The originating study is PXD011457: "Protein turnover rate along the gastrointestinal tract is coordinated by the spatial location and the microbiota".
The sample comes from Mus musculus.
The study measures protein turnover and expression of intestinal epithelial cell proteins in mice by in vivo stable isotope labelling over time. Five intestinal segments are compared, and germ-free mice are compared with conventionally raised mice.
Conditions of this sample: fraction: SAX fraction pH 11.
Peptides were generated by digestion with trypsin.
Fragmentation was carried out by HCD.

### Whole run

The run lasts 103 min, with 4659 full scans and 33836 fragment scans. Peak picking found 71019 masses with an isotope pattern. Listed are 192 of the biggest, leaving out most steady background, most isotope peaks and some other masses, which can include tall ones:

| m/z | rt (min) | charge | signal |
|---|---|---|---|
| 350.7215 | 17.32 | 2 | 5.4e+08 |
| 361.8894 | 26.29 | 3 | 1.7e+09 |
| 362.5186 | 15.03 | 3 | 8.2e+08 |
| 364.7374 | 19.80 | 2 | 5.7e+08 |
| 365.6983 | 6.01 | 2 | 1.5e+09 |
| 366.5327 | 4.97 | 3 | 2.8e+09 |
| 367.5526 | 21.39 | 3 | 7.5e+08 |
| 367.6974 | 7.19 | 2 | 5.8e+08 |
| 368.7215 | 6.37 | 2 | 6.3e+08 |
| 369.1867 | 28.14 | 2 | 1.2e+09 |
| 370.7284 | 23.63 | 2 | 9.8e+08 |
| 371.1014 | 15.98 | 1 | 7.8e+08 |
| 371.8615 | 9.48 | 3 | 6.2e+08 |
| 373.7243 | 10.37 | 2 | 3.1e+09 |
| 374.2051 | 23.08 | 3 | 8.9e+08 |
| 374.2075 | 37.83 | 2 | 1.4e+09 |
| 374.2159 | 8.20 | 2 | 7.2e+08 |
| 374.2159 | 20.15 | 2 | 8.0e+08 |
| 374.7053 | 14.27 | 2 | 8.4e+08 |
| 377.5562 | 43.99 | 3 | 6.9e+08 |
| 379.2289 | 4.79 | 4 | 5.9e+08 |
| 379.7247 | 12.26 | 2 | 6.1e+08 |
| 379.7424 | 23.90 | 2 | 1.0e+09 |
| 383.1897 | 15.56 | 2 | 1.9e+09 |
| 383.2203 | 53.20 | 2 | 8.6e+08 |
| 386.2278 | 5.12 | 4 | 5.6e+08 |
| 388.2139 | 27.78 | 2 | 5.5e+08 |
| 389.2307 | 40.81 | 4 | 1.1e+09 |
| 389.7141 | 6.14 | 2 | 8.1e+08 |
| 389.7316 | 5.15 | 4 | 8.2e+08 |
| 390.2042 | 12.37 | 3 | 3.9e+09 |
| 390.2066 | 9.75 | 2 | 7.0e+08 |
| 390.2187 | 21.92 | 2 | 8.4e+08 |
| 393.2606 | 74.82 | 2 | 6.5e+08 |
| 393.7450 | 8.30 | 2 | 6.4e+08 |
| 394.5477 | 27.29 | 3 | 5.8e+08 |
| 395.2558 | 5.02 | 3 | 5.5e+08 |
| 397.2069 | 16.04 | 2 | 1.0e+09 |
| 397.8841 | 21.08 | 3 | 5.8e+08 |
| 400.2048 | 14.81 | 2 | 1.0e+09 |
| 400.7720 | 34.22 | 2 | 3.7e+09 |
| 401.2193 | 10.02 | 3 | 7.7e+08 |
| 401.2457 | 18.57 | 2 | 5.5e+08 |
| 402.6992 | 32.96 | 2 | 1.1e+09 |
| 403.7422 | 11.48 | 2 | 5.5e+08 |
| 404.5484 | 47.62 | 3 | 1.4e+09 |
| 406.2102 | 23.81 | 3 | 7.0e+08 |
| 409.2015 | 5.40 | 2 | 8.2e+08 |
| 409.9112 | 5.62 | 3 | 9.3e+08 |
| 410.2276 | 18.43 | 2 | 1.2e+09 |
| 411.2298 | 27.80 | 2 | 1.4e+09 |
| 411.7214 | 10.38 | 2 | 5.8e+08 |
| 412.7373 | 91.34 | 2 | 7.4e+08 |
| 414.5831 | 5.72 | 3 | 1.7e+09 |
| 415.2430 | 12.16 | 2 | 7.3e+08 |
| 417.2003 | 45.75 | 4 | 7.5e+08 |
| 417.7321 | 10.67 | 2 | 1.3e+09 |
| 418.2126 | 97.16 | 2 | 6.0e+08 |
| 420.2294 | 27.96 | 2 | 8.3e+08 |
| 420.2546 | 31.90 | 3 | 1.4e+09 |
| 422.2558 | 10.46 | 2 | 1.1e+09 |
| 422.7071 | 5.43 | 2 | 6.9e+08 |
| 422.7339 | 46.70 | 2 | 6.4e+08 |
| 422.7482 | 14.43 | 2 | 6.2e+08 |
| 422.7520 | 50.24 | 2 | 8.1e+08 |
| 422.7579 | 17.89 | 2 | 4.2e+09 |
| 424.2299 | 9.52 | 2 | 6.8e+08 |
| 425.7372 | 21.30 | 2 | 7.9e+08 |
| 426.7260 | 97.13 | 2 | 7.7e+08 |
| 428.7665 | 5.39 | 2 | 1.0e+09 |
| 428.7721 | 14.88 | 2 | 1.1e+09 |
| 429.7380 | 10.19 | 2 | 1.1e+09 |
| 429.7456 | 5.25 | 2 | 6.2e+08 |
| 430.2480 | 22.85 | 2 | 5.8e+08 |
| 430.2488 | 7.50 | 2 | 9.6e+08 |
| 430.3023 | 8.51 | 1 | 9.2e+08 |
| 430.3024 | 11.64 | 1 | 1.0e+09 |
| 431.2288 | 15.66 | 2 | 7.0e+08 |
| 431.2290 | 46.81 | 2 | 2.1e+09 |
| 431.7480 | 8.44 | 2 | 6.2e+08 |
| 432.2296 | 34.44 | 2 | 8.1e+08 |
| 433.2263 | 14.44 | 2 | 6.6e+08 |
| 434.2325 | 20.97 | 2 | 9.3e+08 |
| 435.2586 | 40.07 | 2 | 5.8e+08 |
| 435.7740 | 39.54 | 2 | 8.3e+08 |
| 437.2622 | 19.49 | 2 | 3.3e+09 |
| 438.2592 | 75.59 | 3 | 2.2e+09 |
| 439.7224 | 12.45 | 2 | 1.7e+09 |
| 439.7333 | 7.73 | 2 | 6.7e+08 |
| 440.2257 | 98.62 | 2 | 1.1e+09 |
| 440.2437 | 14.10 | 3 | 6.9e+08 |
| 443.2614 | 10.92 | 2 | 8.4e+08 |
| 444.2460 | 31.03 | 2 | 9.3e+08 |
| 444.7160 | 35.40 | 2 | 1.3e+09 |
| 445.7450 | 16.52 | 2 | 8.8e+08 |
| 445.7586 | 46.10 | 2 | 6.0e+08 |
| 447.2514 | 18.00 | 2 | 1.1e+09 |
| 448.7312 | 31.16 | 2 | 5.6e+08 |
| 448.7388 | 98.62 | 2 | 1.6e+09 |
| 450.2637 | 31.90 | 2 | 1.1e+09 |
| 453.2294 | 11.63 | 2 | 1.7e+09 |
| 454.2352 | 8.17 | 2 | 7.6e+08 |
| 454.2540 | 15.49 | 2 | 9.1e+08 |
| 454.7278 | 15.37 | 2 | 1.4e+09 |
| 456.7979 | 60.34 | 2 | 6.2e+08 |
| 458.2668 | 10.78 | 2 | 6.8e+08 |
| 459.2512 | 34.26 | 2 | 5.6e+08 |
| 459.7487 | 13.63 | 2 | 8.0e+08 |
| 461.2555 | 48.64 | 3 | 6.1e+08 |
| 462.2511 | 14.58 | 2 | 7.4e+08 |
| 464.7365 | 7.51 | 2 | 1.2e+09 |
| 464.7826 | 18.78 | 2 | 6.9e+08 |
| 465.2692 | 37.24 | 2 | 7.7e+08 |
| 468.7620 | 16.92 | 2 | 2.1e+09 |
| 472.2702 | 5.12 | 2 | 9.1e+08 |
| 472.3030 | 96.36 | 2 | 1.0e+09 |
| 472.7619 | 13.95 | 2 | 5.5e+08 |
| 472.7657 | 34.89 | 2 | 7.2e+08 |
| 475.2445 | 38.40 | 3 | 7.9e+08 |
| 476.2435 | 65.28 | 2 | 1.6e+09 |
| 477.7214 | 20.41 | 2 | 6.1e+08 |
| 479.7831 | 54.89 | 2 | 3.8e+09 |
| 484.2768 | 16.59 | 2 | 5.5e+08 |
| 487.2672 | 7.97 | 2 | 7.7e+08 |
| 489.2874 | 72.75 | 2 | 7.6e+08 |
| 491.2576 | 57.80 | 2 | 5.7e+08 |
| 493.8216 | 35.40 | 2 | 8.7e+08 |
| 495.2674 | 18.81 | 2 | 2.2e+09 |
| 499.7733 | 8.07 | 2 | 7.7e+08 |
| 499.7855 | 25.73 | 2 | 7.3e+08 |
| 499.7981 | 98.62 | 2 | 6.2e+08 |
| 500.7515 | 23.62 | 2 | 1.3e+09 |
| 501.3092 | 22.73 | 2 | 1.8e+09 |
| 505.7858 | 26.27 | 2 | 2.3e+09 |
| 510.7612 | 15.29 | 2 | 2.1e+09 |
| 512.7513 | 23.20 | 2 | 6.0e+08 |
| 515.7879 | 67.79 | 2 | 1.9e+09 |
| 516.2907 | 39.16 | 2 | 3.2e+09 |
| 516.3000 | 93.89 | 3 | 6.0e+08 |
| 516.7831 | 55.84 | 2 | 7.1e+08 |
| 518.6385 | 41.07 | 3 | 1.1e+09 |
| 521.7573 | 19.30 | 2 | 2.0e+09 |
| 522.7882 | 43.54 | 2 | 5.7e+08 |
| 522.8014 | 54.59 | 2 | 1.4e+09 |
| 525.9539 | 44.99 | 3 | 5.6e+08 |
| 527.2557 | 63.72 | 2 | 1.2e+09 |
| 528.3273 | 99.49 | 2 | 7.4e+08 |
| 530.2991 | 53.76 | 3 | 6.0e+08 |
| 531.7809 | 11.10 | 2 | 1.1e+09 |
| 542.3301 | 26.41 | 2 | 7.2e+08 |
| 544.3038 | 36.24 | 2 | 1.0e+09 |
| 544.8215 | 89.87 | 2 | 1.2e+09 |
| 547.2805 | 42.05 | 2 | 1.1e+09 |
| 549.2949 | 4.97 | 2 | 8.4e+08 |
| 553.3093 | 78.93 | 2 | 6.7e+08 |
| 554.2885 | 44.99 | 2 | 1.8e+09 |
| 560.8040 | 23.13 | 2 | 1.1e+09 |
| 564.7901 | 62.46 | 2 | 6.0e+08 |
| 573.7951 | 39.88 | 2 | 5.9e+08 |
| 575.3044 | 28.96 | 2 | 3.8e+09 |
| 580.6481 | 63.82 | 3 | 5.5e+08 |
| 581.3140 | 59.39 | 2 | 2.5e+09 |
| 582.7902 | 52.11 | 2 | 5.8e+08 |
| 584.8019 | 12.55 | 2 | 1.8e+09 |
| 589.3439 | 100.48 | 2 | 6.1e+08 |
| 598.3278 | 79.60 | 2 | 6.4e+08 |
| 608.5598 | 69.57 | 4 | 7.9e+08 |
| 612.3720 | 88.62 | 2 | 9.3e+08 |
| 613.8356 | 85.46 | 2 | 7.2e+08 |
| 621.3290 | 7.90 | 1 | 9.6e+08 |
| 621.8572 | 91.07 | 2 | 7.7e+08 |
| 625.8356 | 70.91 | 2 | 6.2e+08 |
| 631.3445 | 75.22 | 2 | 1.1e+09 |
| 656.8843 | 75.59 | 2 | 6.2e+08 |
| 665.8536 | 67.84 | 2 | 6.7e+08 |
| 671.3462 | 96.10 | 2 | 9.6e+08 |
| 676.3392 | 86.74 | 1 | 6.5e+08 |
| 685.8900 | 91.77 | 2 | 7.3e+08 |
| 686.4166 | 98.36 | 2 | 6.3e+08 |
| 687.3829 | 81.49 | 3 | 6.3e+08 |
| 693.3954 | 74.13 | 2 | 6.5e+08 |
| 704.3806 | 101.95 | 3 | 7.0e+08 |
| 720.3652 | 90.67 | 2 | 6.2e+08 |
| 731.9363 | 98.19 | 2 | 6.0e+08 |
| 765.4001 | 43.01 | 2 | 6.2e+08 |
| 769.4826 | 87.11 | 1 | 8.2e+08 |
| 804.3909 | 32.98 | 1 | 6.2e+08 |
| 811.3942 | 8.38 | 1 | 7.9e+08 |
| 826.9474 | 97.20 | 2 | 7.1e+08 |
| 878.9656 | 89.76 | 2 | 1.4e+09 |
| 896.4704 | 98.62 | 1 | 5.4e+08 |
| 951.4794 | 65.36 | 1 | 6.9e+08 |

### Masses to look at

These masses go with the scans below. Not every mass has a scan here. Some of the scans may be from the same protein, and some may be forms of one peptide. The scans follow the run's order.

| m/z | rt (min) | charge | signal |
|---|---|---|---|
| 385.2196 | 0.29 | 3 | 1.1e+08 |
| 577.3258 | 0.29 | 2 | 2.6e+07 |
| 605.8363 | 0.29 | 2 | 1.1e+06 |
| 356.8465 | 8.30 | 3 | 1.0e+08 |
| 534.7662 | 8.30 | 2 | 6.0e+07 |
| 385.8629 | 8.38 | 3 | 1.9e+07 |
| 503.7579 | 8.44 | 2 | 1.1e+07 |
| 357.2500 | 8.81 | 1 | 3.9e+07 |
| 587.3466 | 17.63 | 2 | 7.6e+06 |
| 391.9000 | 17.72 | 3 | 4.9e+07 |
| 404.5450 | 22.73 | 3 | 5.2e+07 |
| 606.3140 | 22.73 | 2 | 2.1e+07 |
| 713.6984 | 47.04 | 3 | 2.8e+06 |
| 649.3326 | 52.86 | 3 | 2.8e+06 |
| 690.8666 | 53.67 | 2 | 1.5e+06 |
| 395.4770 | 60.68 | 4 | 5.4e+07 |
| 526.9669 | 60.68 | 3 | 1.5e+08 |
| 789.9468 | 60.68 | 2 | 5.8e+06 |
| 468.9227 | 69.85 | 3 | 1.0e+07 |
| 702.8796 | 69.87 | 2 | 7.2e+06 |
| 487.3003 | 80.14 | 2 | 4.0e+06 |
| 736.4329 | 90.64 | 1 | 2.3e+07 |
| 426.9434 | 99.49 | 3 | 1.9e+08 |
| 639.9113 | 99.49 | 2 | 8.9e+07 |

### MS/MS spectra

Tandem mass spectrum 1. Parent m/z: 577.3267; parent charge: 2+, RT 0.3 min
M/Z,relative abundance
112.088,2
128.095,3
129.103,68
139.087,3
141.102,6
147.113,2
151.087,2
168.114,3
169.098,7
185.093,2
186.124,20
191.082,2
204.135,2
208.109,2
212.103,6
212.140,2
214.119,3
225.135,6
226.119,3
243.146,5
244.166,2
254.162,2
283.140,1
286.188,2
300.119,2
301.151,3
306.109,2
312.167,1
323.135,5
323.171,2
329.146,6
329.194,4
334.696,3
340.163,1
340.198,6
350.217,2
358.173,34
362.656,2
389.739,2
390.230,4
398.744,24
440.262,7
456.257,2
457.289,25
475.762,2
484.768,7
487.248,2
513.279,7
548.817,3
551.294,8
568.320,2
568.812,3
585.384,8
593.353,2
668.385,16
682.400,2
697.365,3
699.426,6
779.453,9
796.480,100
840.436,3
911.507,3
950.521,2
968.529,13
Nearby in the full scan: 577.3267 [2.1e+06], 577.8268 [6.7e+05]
What each peak is:
147.11: y1
204.14: y2
457.29: y4
585.38: y5
699.43: y6
350.22: y6++
796.48: y7
398.74: y7++
911.51: y8
456.26: y8++
968.53: y9
484.77: y9++
548.82: y10++
186.12: b2
243.15: b3
358.17: b4
697.37: b7
950.52: b9
475.76: b9++
129.10: y1-H2O
440.26: y4-NH3
682.40: y6-NH3
779.45: y7-NH3
390.23: y7-NH3++
168.11: b2-H2O
169.10: b2-NH3
225.14: b3-H2O
226.12: b3-NH3
340.16: b4-H2O
568.32: prec-H2O++
568.81: prec-NH3++
212.10: internal PN
254.16: internal PR
301.15: internal KGD
340.20: internal PNK
593.35: internal PNKPR
112.09: imm. R-NH3
Assignment: GKGDPNKPRGK (almost certain)
From: High mobility group protein B2 (Hmgb2, P30681)

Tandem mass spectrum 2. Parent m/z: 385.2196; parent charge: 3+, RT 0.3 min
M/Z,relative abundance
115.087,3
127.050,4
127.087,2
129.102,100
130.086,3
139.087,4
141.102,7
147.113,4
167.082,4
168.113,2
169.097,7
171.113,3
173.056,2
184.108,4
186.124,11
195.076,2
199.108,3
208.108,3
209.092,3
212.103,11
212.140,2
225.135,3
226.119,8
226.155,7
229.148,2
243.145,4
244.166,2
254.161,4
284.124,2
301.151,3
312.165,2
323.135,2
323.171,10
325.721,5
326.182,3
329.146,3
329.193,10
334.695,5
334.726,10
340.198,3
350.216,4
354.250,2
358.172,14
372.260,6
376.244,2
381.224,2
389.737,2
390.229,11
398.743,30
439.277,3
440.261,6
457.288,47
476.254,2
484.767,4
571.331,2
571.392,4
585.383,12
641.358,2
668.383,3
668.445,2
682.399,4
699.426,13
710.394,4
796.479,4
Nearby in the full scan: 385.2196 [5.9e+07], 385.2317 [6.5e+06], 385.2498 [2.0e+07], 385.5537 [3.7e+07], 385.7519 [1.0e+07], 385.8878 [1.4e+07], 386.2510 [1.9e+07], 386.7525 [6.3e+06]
Same neutral mass as scan 1, in a different charge state and at about the same time. Shared peaks include that scan's y1, y4, y5, y6, y6++, y7, y7++ and y9++.
What each peak is:
147.11: y1
457.29: y4
229.15: y4++
585.38: y5
699.43: y6
350.22: y6++
796.48: y7
398.74: y7++
484.77: y9++
186.12: b2
243.15: b3
358.17: b4
129.10: y1-H2O
130.09: y1-NH3
439.28: y4-H2O
440.26: y4-NH3
682.40: y6-NH3
390.23: y7-NH3++
476.25: y9-NH3++
168.11: b2-H2O
169.10: b2-NH3
225.14: b3-H2O
226.12: b3-NH3
173.06: internal GD
184.11: internal PN-CO
212.10: internal PN
226.16: internal KP
254.16: internal PR
301.15: internal KGD
340.20: internal PNK
Assignment: GKGDPNKPRGK (almost certain)
From: High mobility group protein B2 (Hmgb2, P30681)

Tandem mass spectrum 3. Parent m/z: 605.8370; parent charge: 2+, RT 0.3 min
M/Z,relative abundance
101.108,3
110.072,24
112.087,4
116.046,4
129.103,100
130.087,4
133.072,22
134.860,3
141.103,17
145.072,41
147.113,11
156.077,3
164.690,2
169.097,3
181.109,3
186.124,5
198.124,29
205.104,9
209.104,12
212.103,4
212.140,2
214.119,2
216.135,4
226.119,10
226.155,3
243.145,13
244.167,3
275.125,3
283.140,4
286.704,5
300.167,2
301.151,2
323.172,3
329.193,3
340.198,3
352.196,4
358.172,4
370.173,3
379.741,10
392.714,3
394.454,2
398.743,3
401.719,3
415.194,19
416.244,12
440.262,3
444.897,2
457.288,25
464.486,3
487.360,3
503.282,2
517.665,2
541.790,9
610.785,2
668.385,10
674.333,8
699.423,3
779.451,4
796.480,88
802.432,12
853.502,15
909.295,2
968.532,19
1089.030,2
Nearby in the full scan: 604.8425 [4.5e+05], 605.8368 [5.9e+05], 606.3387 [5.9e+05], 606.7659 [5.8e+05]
Compared with scan 1, the neutral mass is about 57.02 Da heavier. Recurring here: scan 1's y1, y4, y6, y7, y7++ and y9. Moved by the same mass: scan 1's b2 to 243.15, b3 to 300.17, b4 to 415.19.
What each peak is:
147.11: y1
457.29: y4
699.42: y6
796.48: y7
398.74: y7++
968.53: y9
243.15: b2
300.17: b3
415.19: b4
129.10: y1-H2O
130.09: y1-NH3
186.12: y2-H2O
440.26: y4-NH3
779.45: y7-NH3
226.12: b2-NH3
283.14: b3-NH3
301.15: internal KGD
340.20: internal PNK
101.11: imm. K
112.09: imm. R-NH3
Assignment: (+57.02)-GKGDPNKPRGK (more likely than not); else GK(+57.02)GDPNKPRGK (less likely)
From: High mobility group protein B2 (Hmgb2, P30681), if the peptide is right

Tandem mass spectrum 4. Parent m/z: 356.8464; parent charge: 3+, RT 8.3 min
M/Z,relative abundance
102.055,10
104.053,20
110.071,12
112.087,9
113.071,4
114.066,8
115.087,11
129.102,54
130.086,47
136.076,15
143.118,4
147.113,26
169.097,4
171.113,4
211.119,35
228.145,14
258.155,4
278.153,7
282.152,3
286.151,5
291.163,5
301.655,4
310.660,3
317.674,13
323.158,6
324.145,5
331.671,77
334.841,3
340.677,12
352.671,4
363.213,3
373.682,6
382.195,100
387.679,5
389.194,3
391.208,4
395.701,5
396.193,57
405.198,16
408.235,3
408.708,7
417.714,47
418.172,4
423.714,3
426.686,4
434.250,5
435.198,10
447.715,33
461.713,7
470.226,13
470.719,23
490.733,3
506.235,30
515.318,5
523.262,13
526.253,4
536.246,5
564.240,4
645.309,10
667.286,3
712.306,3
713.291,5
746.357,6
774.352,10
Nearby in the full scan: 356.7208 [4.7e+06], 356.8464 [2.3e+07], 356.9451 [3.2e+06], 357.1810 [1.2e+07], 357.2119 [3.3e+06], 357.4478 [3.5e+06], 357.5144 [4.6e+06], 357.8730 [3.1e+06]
What each peak is:
147.11: y1
278.15: y2
282.15: y4++
228.15: b2
391.21: b3
506.24: b4
331.67: b5++
396.19: b6++
461.71: b7++
129.10: y1-H2O
130.09: y1-NH3
490.73: y7-NH3++
211.12: b2-NH3
645.31: b5-NH3
323.16: b5-NH3++
774.35: b6-NH3
387.68: b6-NH3++
363.21: a3
258.16: internal RE-CO
286.15: internal RE
435.20: internal RYD
564.24: internal YDRE
102.06: imm. E
104.05: imm. M
112.09: imm. R-NH3
136.08: imm. Y
Assignment: ARYDREMK (almost certain)
From: High mobility group protein B2 (Hmgb2, P30681)

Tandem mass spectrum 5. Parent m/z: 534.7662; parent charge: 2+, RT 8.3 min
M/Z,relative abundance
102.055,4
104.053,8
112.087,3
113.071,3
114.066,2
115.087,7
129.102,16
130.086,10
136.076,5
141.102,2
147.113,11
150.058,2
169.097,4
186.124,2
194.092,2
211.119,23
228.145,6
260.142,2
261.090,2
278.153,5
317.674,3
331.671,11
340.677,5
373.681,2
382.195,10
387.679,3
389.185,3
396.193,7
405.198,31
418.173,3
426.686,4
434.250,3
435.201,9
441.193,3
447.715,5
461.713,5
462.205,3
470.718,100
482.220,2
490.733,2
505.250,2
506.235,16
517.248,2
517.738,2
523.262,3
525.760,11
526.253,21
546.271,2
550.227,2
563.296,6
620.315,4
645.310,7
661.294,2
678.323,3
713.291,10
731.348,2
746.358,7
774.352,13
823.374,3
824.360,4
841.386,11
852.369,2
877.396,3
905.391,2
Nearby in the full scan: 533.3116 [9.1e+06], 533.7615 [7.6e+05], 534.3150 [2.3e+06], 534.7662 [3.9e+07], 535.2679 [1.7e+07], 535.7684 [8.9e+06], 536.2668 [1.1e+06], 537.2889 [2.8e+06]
Same neutral mass as scan 4, in a different charge state and at about the same time. The peaks in common include scan 4's b2, b4, b5++, b6++, b7++, y1 and y2.
What each peak is:
147.11: y1
278.15: y2
563.30: y4
678.32: y5
841.39: y6
228.15: b2
506.24: b4
331.67: b5++
396.19: b6++
461.71: b7++
129.10: y1-H2O
130.09: y1-NH3
260.14: y2-H2O
389.19: y3-H2O
546.27: y4-NH3
661.29: y5-NH3
823.37: y6-H2O
824.36: y6-NH3
490.73: y7-NH3++
211.12: b2-NH3
645.31: b5-NH3
774.35: b6-NH3
387.68: b6-NH3++
905.39: b7-NH3
525.76: prec-H2O++
526.25: prec-NH3++
261.09: internal EM
435.20: internal RYD
102.06: imm. E
104.05: imm. M
112.09: imm. R-NH3
136.08: imm. Y
Assignment: ARYDREMK (almost certain)
From: High mobility group protein B2 (Hmgb2, P30681)

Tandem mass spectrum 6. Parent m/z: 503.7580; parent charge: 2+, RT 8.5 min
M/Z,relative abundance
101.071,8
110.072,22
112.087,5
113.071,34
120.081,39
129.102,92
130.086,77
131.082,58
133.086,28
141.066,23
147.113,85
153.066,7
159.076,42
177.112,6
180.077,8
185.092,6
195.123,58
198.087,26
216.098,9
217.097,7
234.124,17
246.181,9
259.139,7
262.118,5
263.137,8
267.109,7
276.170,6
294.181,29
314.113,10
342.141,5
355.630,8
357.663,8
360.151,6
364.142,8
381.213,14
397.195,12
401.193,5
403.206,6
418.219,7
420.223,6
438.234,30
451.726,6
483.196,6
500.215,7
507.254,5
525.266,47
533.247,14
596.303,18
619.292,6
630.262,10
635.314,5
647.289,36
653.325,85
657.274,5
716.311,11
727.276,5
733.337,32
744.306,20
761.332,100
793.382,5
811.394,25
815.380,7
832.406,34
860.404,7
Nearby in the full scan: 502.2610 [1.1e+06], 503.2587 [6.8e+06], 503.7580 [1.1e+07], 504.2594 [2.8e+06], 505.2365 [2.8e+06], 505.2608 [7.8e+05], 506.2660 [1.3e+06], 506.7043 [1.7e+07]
What each peak is:
147.11: y1
246.18: y2
262.12: b2
418.22: b3
533.25: b4
647.29: b5
761.33: b6
860.40: b7
129.10: y1-H2O
130.09: y1-NH3
401.19: b3-NH3
630.26: b5-NH3
744.31: b6-NH3
234.12: a2
619.29: a5
733.34: a6
832.41: a7
112.09: imm. R-NH3
120.08: imm. F
Assignment: NFRDNNVK (almost certain)
From: Stromal interaction molecule 2 (Stim2, P83093)

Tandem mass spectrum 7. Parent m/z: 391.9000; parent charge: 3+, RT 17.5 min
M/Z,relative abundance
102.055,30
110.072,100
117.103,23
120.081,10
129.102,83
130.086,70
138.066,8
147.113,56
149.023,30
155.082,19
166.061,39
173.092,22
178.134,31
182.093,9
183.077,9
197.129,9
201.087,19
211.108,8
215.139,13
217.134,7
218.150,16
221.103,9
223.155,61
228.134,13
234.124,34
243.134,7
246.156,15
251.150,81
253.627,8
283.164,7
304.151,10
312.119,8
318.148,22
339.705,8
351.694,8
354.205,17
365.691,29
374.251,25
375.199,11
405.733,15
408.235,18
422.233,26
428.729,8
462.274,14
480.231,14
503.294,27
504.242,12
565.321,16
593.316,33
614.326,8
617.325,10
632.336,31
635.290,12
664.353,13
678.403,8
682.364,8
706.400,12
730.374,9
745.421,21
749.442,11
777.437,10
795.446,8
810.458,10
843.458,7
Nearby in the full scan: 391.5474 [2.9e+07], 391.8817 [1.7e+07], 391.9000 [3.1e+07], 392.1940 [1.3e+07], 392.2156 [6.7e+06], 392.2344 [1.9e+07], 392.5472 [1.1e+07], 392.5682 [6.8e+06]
What each peak is:
147.11: y1
218.15: y2
810.46: y7
405.73: y7++
462.27: y8++
354.21: y9+++
251.15: b2
843.46: b7
422.23: b7++
129.10: y1-H2O
130.09: y1-NH3
223.16: a2
480.23: internal HRGE
102.06: imm. E
110.07: imm. H
Assignment: LHIHRGEIAK (almost certain)
From: OCIA domain-containing protein 2 (Ociad2, Q9D8W7)
Probably mixed in: VQAELEEARK, charge 3, m/z 391.55; its peaks: b2 228.13, y3 374.25, y4 503.29, y5 632.34, y6 745.42

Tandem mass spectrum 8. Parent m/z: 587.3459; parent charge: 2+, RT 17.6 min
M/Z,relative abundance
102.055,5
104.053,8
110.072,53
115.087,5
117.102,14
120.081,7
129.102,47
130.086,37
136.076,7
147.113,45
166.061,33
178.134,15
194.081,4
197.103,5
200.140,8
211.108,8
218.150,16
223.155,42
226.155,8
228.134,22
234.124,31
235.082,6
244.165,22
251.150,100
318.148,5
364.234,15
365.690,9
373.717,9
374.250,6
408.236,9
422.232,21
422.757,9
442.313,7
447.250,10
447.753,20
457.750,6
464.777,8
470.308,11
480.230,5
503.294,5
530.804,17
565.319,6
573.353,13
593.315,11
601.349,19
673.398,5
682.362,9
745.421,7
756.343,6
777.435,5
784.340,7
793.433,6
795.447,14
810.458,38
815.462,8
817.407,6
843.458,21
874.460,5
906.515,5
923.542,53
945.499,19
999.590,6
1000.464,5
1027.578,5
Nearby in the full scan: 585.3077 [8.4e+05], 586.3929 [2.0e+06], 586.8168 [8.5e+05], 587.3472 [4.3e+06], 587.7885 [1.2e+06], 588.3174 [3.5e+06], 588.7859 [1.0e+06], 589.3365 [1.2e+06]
Same neutral mass as scan 7, at another charge and at about the same time. The peaks in common include that scan's b2, b7, b7++, y1, y2 and y7.
What each peak is:
147.11: y1
218.15: y2
673.40: y6
810.46: y7
923.54: y8
530.80: y9++
251.15: b2
364.23: b3
843.46: b7
422.23: b7++
1027.58: b9
129.10: y1-H2O
130.09: y1-NH3
200.14: y2-H2O
793.43: y7-NH3
906.52: y8-NH3
223.16: a2
815.46: a7
999.59: a9
480.23: internal HRGE
102.06: imm. E
110.07: imm. H
Assignment: LHIHRGEIAK (almost certain)
From: OCIA domain-containing protein 2 (Ociad2, Q9D8W7)

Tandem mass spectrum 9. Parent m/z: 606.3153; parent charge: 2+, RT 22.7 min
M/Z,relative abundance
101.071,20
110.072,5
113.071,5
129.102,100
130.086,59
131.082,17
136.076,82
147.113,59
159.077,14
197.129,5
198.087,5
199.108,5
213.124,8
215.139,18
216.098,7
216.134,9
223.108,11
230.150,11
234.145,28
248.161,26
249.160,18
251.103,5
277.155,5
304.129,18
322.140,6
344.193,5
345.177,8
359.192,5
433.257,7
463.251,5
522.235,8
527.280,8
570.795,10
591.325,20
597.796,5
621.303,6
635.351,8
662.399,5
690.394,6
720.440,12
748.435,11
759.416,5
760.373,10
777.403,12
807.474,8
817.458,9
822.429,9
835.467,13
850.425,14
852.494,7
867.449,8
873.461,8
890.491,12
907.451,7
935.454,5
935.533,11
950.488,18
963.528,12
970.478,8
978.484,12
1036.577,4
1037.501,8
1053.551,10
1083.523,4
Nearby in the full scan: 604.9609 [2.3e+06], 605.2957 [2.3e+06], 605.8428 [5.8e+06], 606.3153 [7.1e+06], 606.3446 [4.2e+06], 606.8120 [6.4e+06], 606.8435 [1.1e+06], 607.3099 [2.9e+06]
What each peak is:
147.11: y1
234.15: y2
522.24: y4
621.30: y5
777.40: y6
890.49: y7
1053.55: y8
527.28: y8++
570.80: y9++
159.08: b2
322.14: b3
591.33: b5
690.39: b6
850.43: b7
978.48: b8
129.10: y1-H2O
130.09: y1-NH3
216.13: y2-H2O
344.19: y3-H2O
345.18: y3-NH3
760.37: y6-NH3
873.46: y7-NH3
304.13: b3-H2O
131.08: a2
662.40: a6
822.43: a7
950.49: a8
597.80: prec-NH3++
198.09: internal QS-H2O
216.10: internal QS
223.11: internal SY-CO
249.16: internal YI-CO
251.10: internal SY
277.16: internal YI
433.26: internal YIR
101.07: imm. Q
136.08: imm. Y
Assignment: ASYIRVC(+57.02)QSK (almost certain)
From: OCIA domain-containing protein 2 (Ociad2, Q9D8W7)

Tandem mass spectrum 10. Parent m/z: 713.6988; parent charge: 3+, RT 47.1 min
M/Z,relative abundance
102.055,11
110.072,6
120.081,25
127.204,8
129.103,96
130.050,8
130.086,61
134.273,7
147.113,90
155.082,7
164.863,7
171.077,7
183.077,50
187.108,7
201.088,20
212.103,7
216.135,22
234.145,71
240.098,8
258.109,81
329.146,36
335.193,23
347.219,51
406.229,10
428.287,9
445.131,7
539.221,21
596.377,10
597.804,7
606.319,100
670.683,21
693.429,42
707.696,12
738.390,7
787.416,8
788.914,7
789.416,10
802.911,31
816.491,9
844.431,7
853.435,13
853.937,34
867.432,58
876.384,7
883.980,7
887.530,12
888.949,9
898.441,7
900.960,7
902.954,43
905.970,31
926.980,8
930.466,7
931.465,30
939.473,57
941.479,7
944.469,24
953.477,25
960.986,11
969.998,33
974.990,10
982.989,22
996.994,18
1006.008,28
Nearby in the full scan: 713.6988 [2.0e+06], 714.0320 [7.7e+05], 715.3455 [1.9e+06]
What each peak is:
147.11: y1
234.15: y2
335.19: y3
406.23: y4
931.47: y9
905.97: y18++
970.00: y20++
670.68: y21+++
130.05: b1
201.09: b2
258.11: b3
329.15: b4
898.44: b10
738.39: b16++
802.91: b17++
867.43: b18++
902.95: b19++
953.48: b20++
996.99: b21++
129.10: y1-H2O
130.09: y1-NH3
216.14: y2-H2O
853.94: y17-NH3++
183.08: b2-H2O
240.10: b3-H2O
944.47: b20-H2O++
102.06: a1
707.70: prec-H2O+++
155.08: internal GP
Assignment: (+42.01)-SAGASATGPRRGPPGLEEATSK (almost certain)
From: Ubiquitin carboxyl-terminal hydrolase 19 (Usp19, Q3UJD6)

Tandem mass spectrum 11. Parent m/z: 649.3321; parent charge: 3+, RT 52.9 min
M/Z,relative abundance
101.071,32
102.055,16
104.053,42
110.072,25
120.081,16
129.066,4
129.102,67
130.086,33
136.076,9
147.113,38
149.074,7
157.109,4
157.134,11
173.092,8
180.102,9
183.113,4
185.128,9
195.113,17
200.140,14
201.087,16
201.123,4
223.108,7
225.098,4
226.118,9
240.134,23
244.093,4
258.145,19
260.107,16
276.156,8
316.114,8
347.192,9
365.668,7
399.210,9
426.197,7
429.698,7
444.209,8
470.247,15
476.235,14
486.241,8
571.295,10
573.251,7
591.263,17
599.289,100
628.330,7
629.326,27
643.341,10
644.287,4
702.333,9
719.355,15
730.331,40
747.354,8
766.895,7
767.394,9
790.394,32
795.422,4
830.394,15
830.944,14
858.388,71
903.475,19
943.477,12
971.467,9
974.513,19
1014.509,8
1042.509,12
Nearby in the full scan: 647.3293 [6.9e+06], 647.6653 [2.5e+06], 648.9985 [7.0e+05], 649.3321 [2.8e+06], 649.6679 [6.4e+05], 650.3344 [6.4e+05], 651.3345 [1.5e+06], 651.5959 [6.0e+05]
What each peak is:
147.11: y1
276.16: y2
347.19: y3
476.24: y4
591.26: y5
719.36: y6
790.39: y7
903.48: y8
974.51: y9
399.21: b3
470.25: b4
599.29: b5
730.33: b6
365.67: b6++
858.39: b7
429.70: b7++
971.47: b8
486.24: b8++
1042.51: b9
129.10: y1-H2O
130.09: y1-NH3
258.15: y2-H2O
573.25: y5-H2O
702.33: y6-NH3
571.30: a5
830.39: a7
943.48: a8
1014.51: a9
157.13: internal LA-CO
173.09: internal AE-CO
185.13: internal LA
200.14: internal AK
201.09: internal AE
260.11: internal MQ
316.11: internal DEA
444.21: internal AKDE
101.07: imm. Q
102.06: imm. E
104.05: imm. M
Assignment: RQNAEMQLAIAKDEAEK with an M+1 precursor (almost certain)
From: Stromal interaction molecule 2 (Stim2, P83093)

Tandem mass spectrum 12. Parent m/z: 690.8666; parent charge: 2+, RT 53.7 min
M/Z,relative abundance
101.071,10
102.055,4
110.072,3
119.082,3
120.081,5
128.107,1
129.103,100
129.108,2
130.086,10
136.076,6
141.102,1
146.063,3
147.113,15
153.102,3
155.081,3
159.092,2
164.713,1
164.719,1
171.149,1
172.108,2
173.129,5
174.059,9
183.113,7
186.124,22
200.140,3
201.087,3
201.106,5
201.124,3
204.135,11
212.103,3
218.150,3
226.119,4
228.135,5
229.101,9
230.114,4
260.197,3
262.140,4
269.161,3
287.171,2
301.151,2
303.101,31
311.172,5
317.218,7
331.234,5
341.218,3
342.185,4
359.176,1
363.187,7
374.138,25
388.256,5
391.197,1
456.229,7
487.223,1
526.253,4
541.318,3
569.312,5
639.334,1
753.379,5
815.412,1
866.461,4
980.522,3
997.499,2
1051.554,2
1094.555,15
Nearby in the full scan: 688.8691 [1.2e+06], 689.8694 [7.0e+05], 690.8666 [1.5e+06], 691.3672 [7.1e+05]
What each peak is:
147.11: y1
262.14: y2
363.19: y3
526.25: y4
639.33: y5
753.38: y6
866.46: y7
997.50: y8
1094.56: y9
287.17: b3
129.10: y1-H2O
130.09: y1-NH3
269.16: b3-H2O
136.08: imm. Y
Assignment: TGKPMINLYTDK (almost certain)
From: TAF15 RNA polymerase II, TATA box binding protein (TBP)-associated factor (Taf15, Q8BQ46)

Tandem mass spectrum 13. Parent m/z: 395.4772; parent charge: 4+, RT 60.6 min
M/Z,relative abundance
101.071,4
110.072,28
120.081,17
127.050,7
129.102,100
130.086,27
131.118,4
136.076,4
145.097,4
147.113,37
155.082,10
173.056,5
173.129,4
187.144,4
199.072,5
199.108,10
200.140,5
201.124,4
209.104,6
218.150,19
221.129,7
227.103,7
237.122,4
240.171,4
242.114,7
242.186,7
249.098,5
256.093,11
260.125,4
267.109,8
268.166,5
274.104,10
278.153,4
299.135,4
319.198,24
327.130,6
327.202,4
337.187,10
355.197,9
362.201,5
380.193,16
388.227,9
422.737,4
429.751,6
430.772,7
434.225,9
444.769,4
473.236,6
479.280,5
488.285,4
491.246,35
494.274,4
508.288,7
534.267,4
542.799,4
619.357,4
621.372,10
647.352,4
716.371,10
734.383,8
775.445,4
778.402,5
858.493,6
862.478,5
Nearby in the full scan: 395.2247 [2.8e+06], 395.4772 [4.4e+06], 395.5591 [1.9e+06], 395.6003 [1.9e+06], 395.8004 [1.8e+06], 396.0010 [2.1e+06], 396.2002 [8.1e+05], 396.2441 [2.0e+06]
What each peak is:
147.11: y1
218.15: y2
319.20: y3
434.23: y4
491.25: y5
242.19: b2
621.37: b5
775.45: b7
388.23: b7++
444.77: b8++
488.29: b9++
129.10: y1-H2O
130.09: y1-NH3
200.14: y2-H2O
201.12: y2-NH3
209.10: y4-NH3++
473.24: y5-H2O
237.12: y5-H2O++
479.28: b9-H2O++
256.09: internal GDT-H2O
268.17: internal PGL
274.10: internal GDT
355.20: internal PGLS
380.19: internal IEH
508.29: internal KIEH
110.07: imm. H
Assignment: IKIEHPGLSIGDTAK (almost certain)
From: High mobility group protein B2 (Hmgb2, P30681)

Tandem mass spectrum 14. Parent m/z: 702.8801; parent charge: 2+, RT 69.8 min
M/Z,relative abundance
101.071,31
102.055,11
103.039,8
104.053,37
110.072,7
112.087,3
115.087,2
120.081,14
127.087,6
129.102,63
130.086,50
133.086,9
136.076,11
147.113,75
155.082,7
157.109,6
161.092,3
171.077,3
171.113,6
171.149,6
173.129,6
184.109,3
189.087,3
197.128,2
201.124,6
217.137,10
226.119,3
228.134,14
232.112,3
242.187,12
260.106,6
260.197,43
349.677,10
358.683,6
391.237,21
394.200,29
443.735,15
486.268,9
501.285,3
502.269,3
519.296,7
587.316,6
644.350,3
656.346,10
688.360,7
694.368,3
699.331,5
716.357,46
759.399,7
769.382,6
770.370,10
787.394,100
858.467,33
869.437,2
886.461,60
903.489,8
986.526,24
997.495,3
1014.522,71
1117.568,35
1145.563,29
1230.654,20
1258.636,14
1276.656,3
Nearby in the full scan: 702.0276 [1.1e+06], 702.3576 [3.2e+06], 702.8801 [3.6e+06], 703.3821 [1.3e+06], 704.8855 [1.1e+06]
What each peak is:
147.11: y1
260.20: y2
391.24: y3
519.30: y4
486.27: b4
587.32: b5
716.36: b6
358.68: b6++
787.39: b7
394.20: b7++
886.46: b8
443.74: b8++
1014.52: b9
1145.56: b10
1258.64: b11
129.10: y1-H2O
130.09: y1-NH3
242.19: y2-H2O
501.29: y4-H2O
502.27: y4-NH3
699.33: b6-NH3
349.68: b6-H2O++
769.38: b7-H2O
770.37: b7-NH3
869.44: b8-NH3
997.50: b9-NH3
688.36: a6
759.40: a7
858.47: a8
986.53: a9
1117.57: a10
1230.65: a11
694.37: prec-NH3++
171.11: internal AV
173.13: internal TV-CO
201.12: internal TV
228.13: internal VQ
232.11: internal QM-CO
260.11: internal QM
101.07: imm. Q
102.06: imm. E
104.05: imm. M
112.09: imm. R-NH3
Assignment: RTVETEAVQMLK (almost certain)
From: Serine/threonine-protein phosphatase 2A 56 kDa regulatory subunit (Ppp2r5d, Q7TNL5)

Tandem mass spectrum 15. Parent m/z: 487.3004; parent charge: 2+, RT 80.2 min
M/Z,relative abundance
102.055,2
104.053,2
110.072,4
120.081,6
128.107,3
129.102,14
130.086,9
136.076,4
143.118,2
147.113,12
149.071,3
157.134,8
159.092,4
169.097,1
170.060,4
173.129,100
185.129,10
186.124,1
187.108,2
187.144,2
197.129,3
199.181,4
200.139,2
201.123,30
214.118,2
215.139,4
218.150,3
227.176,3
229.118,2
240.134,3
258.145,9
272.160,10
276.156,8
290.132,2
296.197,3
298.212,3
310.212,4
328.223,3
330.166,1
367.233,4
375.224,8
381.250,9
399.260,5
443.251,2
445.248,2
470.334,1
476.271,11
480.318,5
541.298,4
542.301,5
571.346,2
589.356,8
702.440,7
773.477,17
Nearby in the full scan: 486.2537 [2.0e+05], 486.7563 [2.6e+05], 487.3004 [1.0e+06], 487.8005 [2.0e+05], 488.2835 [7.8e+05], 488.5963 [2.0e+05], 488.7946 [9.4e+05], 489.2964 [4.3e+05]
What each peak is:
147.11: y1
276.16: y2
375.22: y3
476.27: y4
589.36: y5
702.44: y6
773.48: y7
201.12: b2
272.16: b3
129.10: y1-H2O
130.09: y1-NH3
258.15: y2-H2O
571.35: y5-H2O
367.23: b4-H2O
480.32: b5-H2O
173.13: a2
157.13: internal LA-CO
185.13: internal LA
187.14: internal LT-CO
197.13: internal LT-H2O
199.18: internal LL-CO
215.14: internal LT
227.18: internal LL
229.12: internal VE
298.21: internal LAL
310.21: internal LLT-H2O
328.22: internal LLT
330.17: internal TVE
399.26: internal ALLT
443.25: internal LTVE
102.06: imm. E
Assignment: SLALLTVEK (almost certain)
From: Ubiquitin carboxyl-terminal hydrolase 19 (Usp19, Q3UJD6)

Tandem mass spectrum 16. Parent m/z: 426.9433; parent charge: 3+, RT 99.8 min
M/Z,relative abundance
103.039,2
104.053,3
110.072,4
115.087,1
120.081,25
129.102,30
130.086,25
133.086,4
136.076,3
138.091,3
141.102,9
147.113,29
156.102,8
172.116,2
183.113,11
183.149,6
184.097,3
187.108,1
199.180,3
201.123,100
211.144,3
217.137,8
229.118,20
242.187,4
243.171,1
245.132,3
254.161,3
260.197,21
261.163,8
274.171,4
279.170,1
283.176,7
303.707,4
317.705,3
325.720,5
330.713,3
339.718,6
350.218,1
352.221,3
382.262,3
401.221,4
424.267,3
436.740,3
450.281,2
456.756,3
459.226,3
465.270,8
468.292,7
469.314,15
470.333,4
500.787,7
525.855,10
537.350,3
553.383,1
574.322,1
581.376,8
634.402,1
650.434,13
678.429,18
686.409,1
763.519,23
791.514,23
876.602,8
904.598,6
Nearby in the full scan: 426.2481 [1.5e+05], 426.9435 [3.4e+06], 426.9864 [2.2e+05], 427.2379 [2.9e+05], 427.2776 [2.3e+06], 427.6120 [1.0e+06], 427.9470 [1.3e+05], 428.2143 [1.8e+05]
What each peak is:
147.11: y1
260.20: y2
470.33: y4
469.31: y8++
525.86: y9++
229.12: b2
129.10: y1-H2O
130.09: y1-NH3
242.19: y2-H2O
243.17: y2-NH3
201.12: a2
183.15: internal LP-CO
211.14: internal LP
254.16: internal PR
468.29: internal PRLT
678.43: internal PRLTPI
Assignment: DLLPRLTPILK (almost certain)
From: Splicing factor 3B subunit 1 (Sf3b1, Q99NB9)

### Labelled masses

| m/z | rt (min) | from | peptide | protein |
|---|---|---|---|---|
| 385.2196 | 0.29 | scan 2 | GKGDPNKPRGK | Hmgb2 |
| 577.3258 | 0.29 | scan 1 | GKGDPNKPRGK | Hmgb2 |
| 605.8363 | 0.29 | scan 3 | (+57.02)-GKGDPNKPRGK (uncertain) | Hmgb2, if the peptide is right |
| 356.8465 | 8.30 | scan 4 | ARYDREMK | Hmgb2 |
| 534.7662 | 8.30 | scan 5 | ARYDREMK | Hmgb2 |
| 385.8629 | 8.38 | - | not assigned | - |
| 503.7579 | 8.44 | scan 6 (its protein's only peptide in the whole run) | NFRDNNVK | Stim2 (rests on one peptide) |
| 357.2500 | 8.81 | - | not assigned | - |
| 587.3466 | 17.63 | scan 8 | LHIHRGEIAK | Ociad2 |
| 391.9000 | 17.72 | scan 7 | LHIHRGEIAK | Ociad2 |
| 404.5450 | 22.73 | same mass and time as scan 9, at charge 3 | ASYIRVC(+57.02)QSK | Ociad2 |
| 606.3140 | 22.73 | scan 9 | ASYIRVC(+57.02)QSK | Ociad2 |
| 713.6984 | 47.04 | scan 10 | (+42.01)-SAGASATGPRRGPPGLEEATSK | Usp19 |
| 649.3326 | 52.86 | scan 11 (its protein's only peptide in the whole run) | RQNAEMQLAIAKDEAEK with an M+1 precursor | Stim2 (rests on one peptide) |
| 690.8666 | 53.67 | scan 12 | TGKPMINLYTDK | Taf15 |
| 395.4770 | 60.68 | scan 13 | IKIEHPGLSIGDTAK | Hmgb2 |
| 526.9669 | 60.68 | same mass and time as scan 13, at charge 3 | IKIEHPGLSIGDTAK | Hmgb2 |
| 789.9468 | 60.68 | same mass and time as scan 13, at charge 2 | IKIEHPGLSIGDTAK | Hmgb2 |
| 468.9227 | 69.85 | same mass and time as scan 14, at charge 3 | RTVETEAVQMLK | Ppp2r5d |
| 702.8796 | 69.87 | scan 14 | RTVETEAVQMLK | Ppp2r5d |
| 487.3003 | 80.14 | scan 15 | SLALLTVEK | Usp19 |
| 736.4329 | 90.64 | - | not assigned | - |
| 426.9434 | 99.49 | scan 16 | DLLPRLTPILK | Sf3b1 |
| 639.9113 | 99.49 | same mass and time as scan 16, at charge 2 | DLLPRLTPILK | Sf3b1 |

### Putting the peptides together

- Scans 1, 2, 4, 5 and 13: 3 peptides of High mobility group protein B2 (Hmgb2, P30681). These scans cover residues 2-12, 69-76 and 113-127 of its 210 residues. Scan 3 may belong here too.
- Scans 6 and 11: 2 peptides of Stromal interaction molecule 2 (Stim2, P83093). These scans cover residues 157-164 and 370-386 of its 746 residues.
- Scans 7, 8 and 9: 2 peptides of OCIA domain-containing protein 2 (Ociad2, Q9D8W7). These scans cover residues 32-41 and 100-109 of its 154 residues.
- Scans 10 and 15: 2 peptides of Ubiquitin carboxyl-terminal hydrolase 19 (Usp19, Q3UJD6). These scans cover residues 2-23 and 264-272 of its 1360 residues.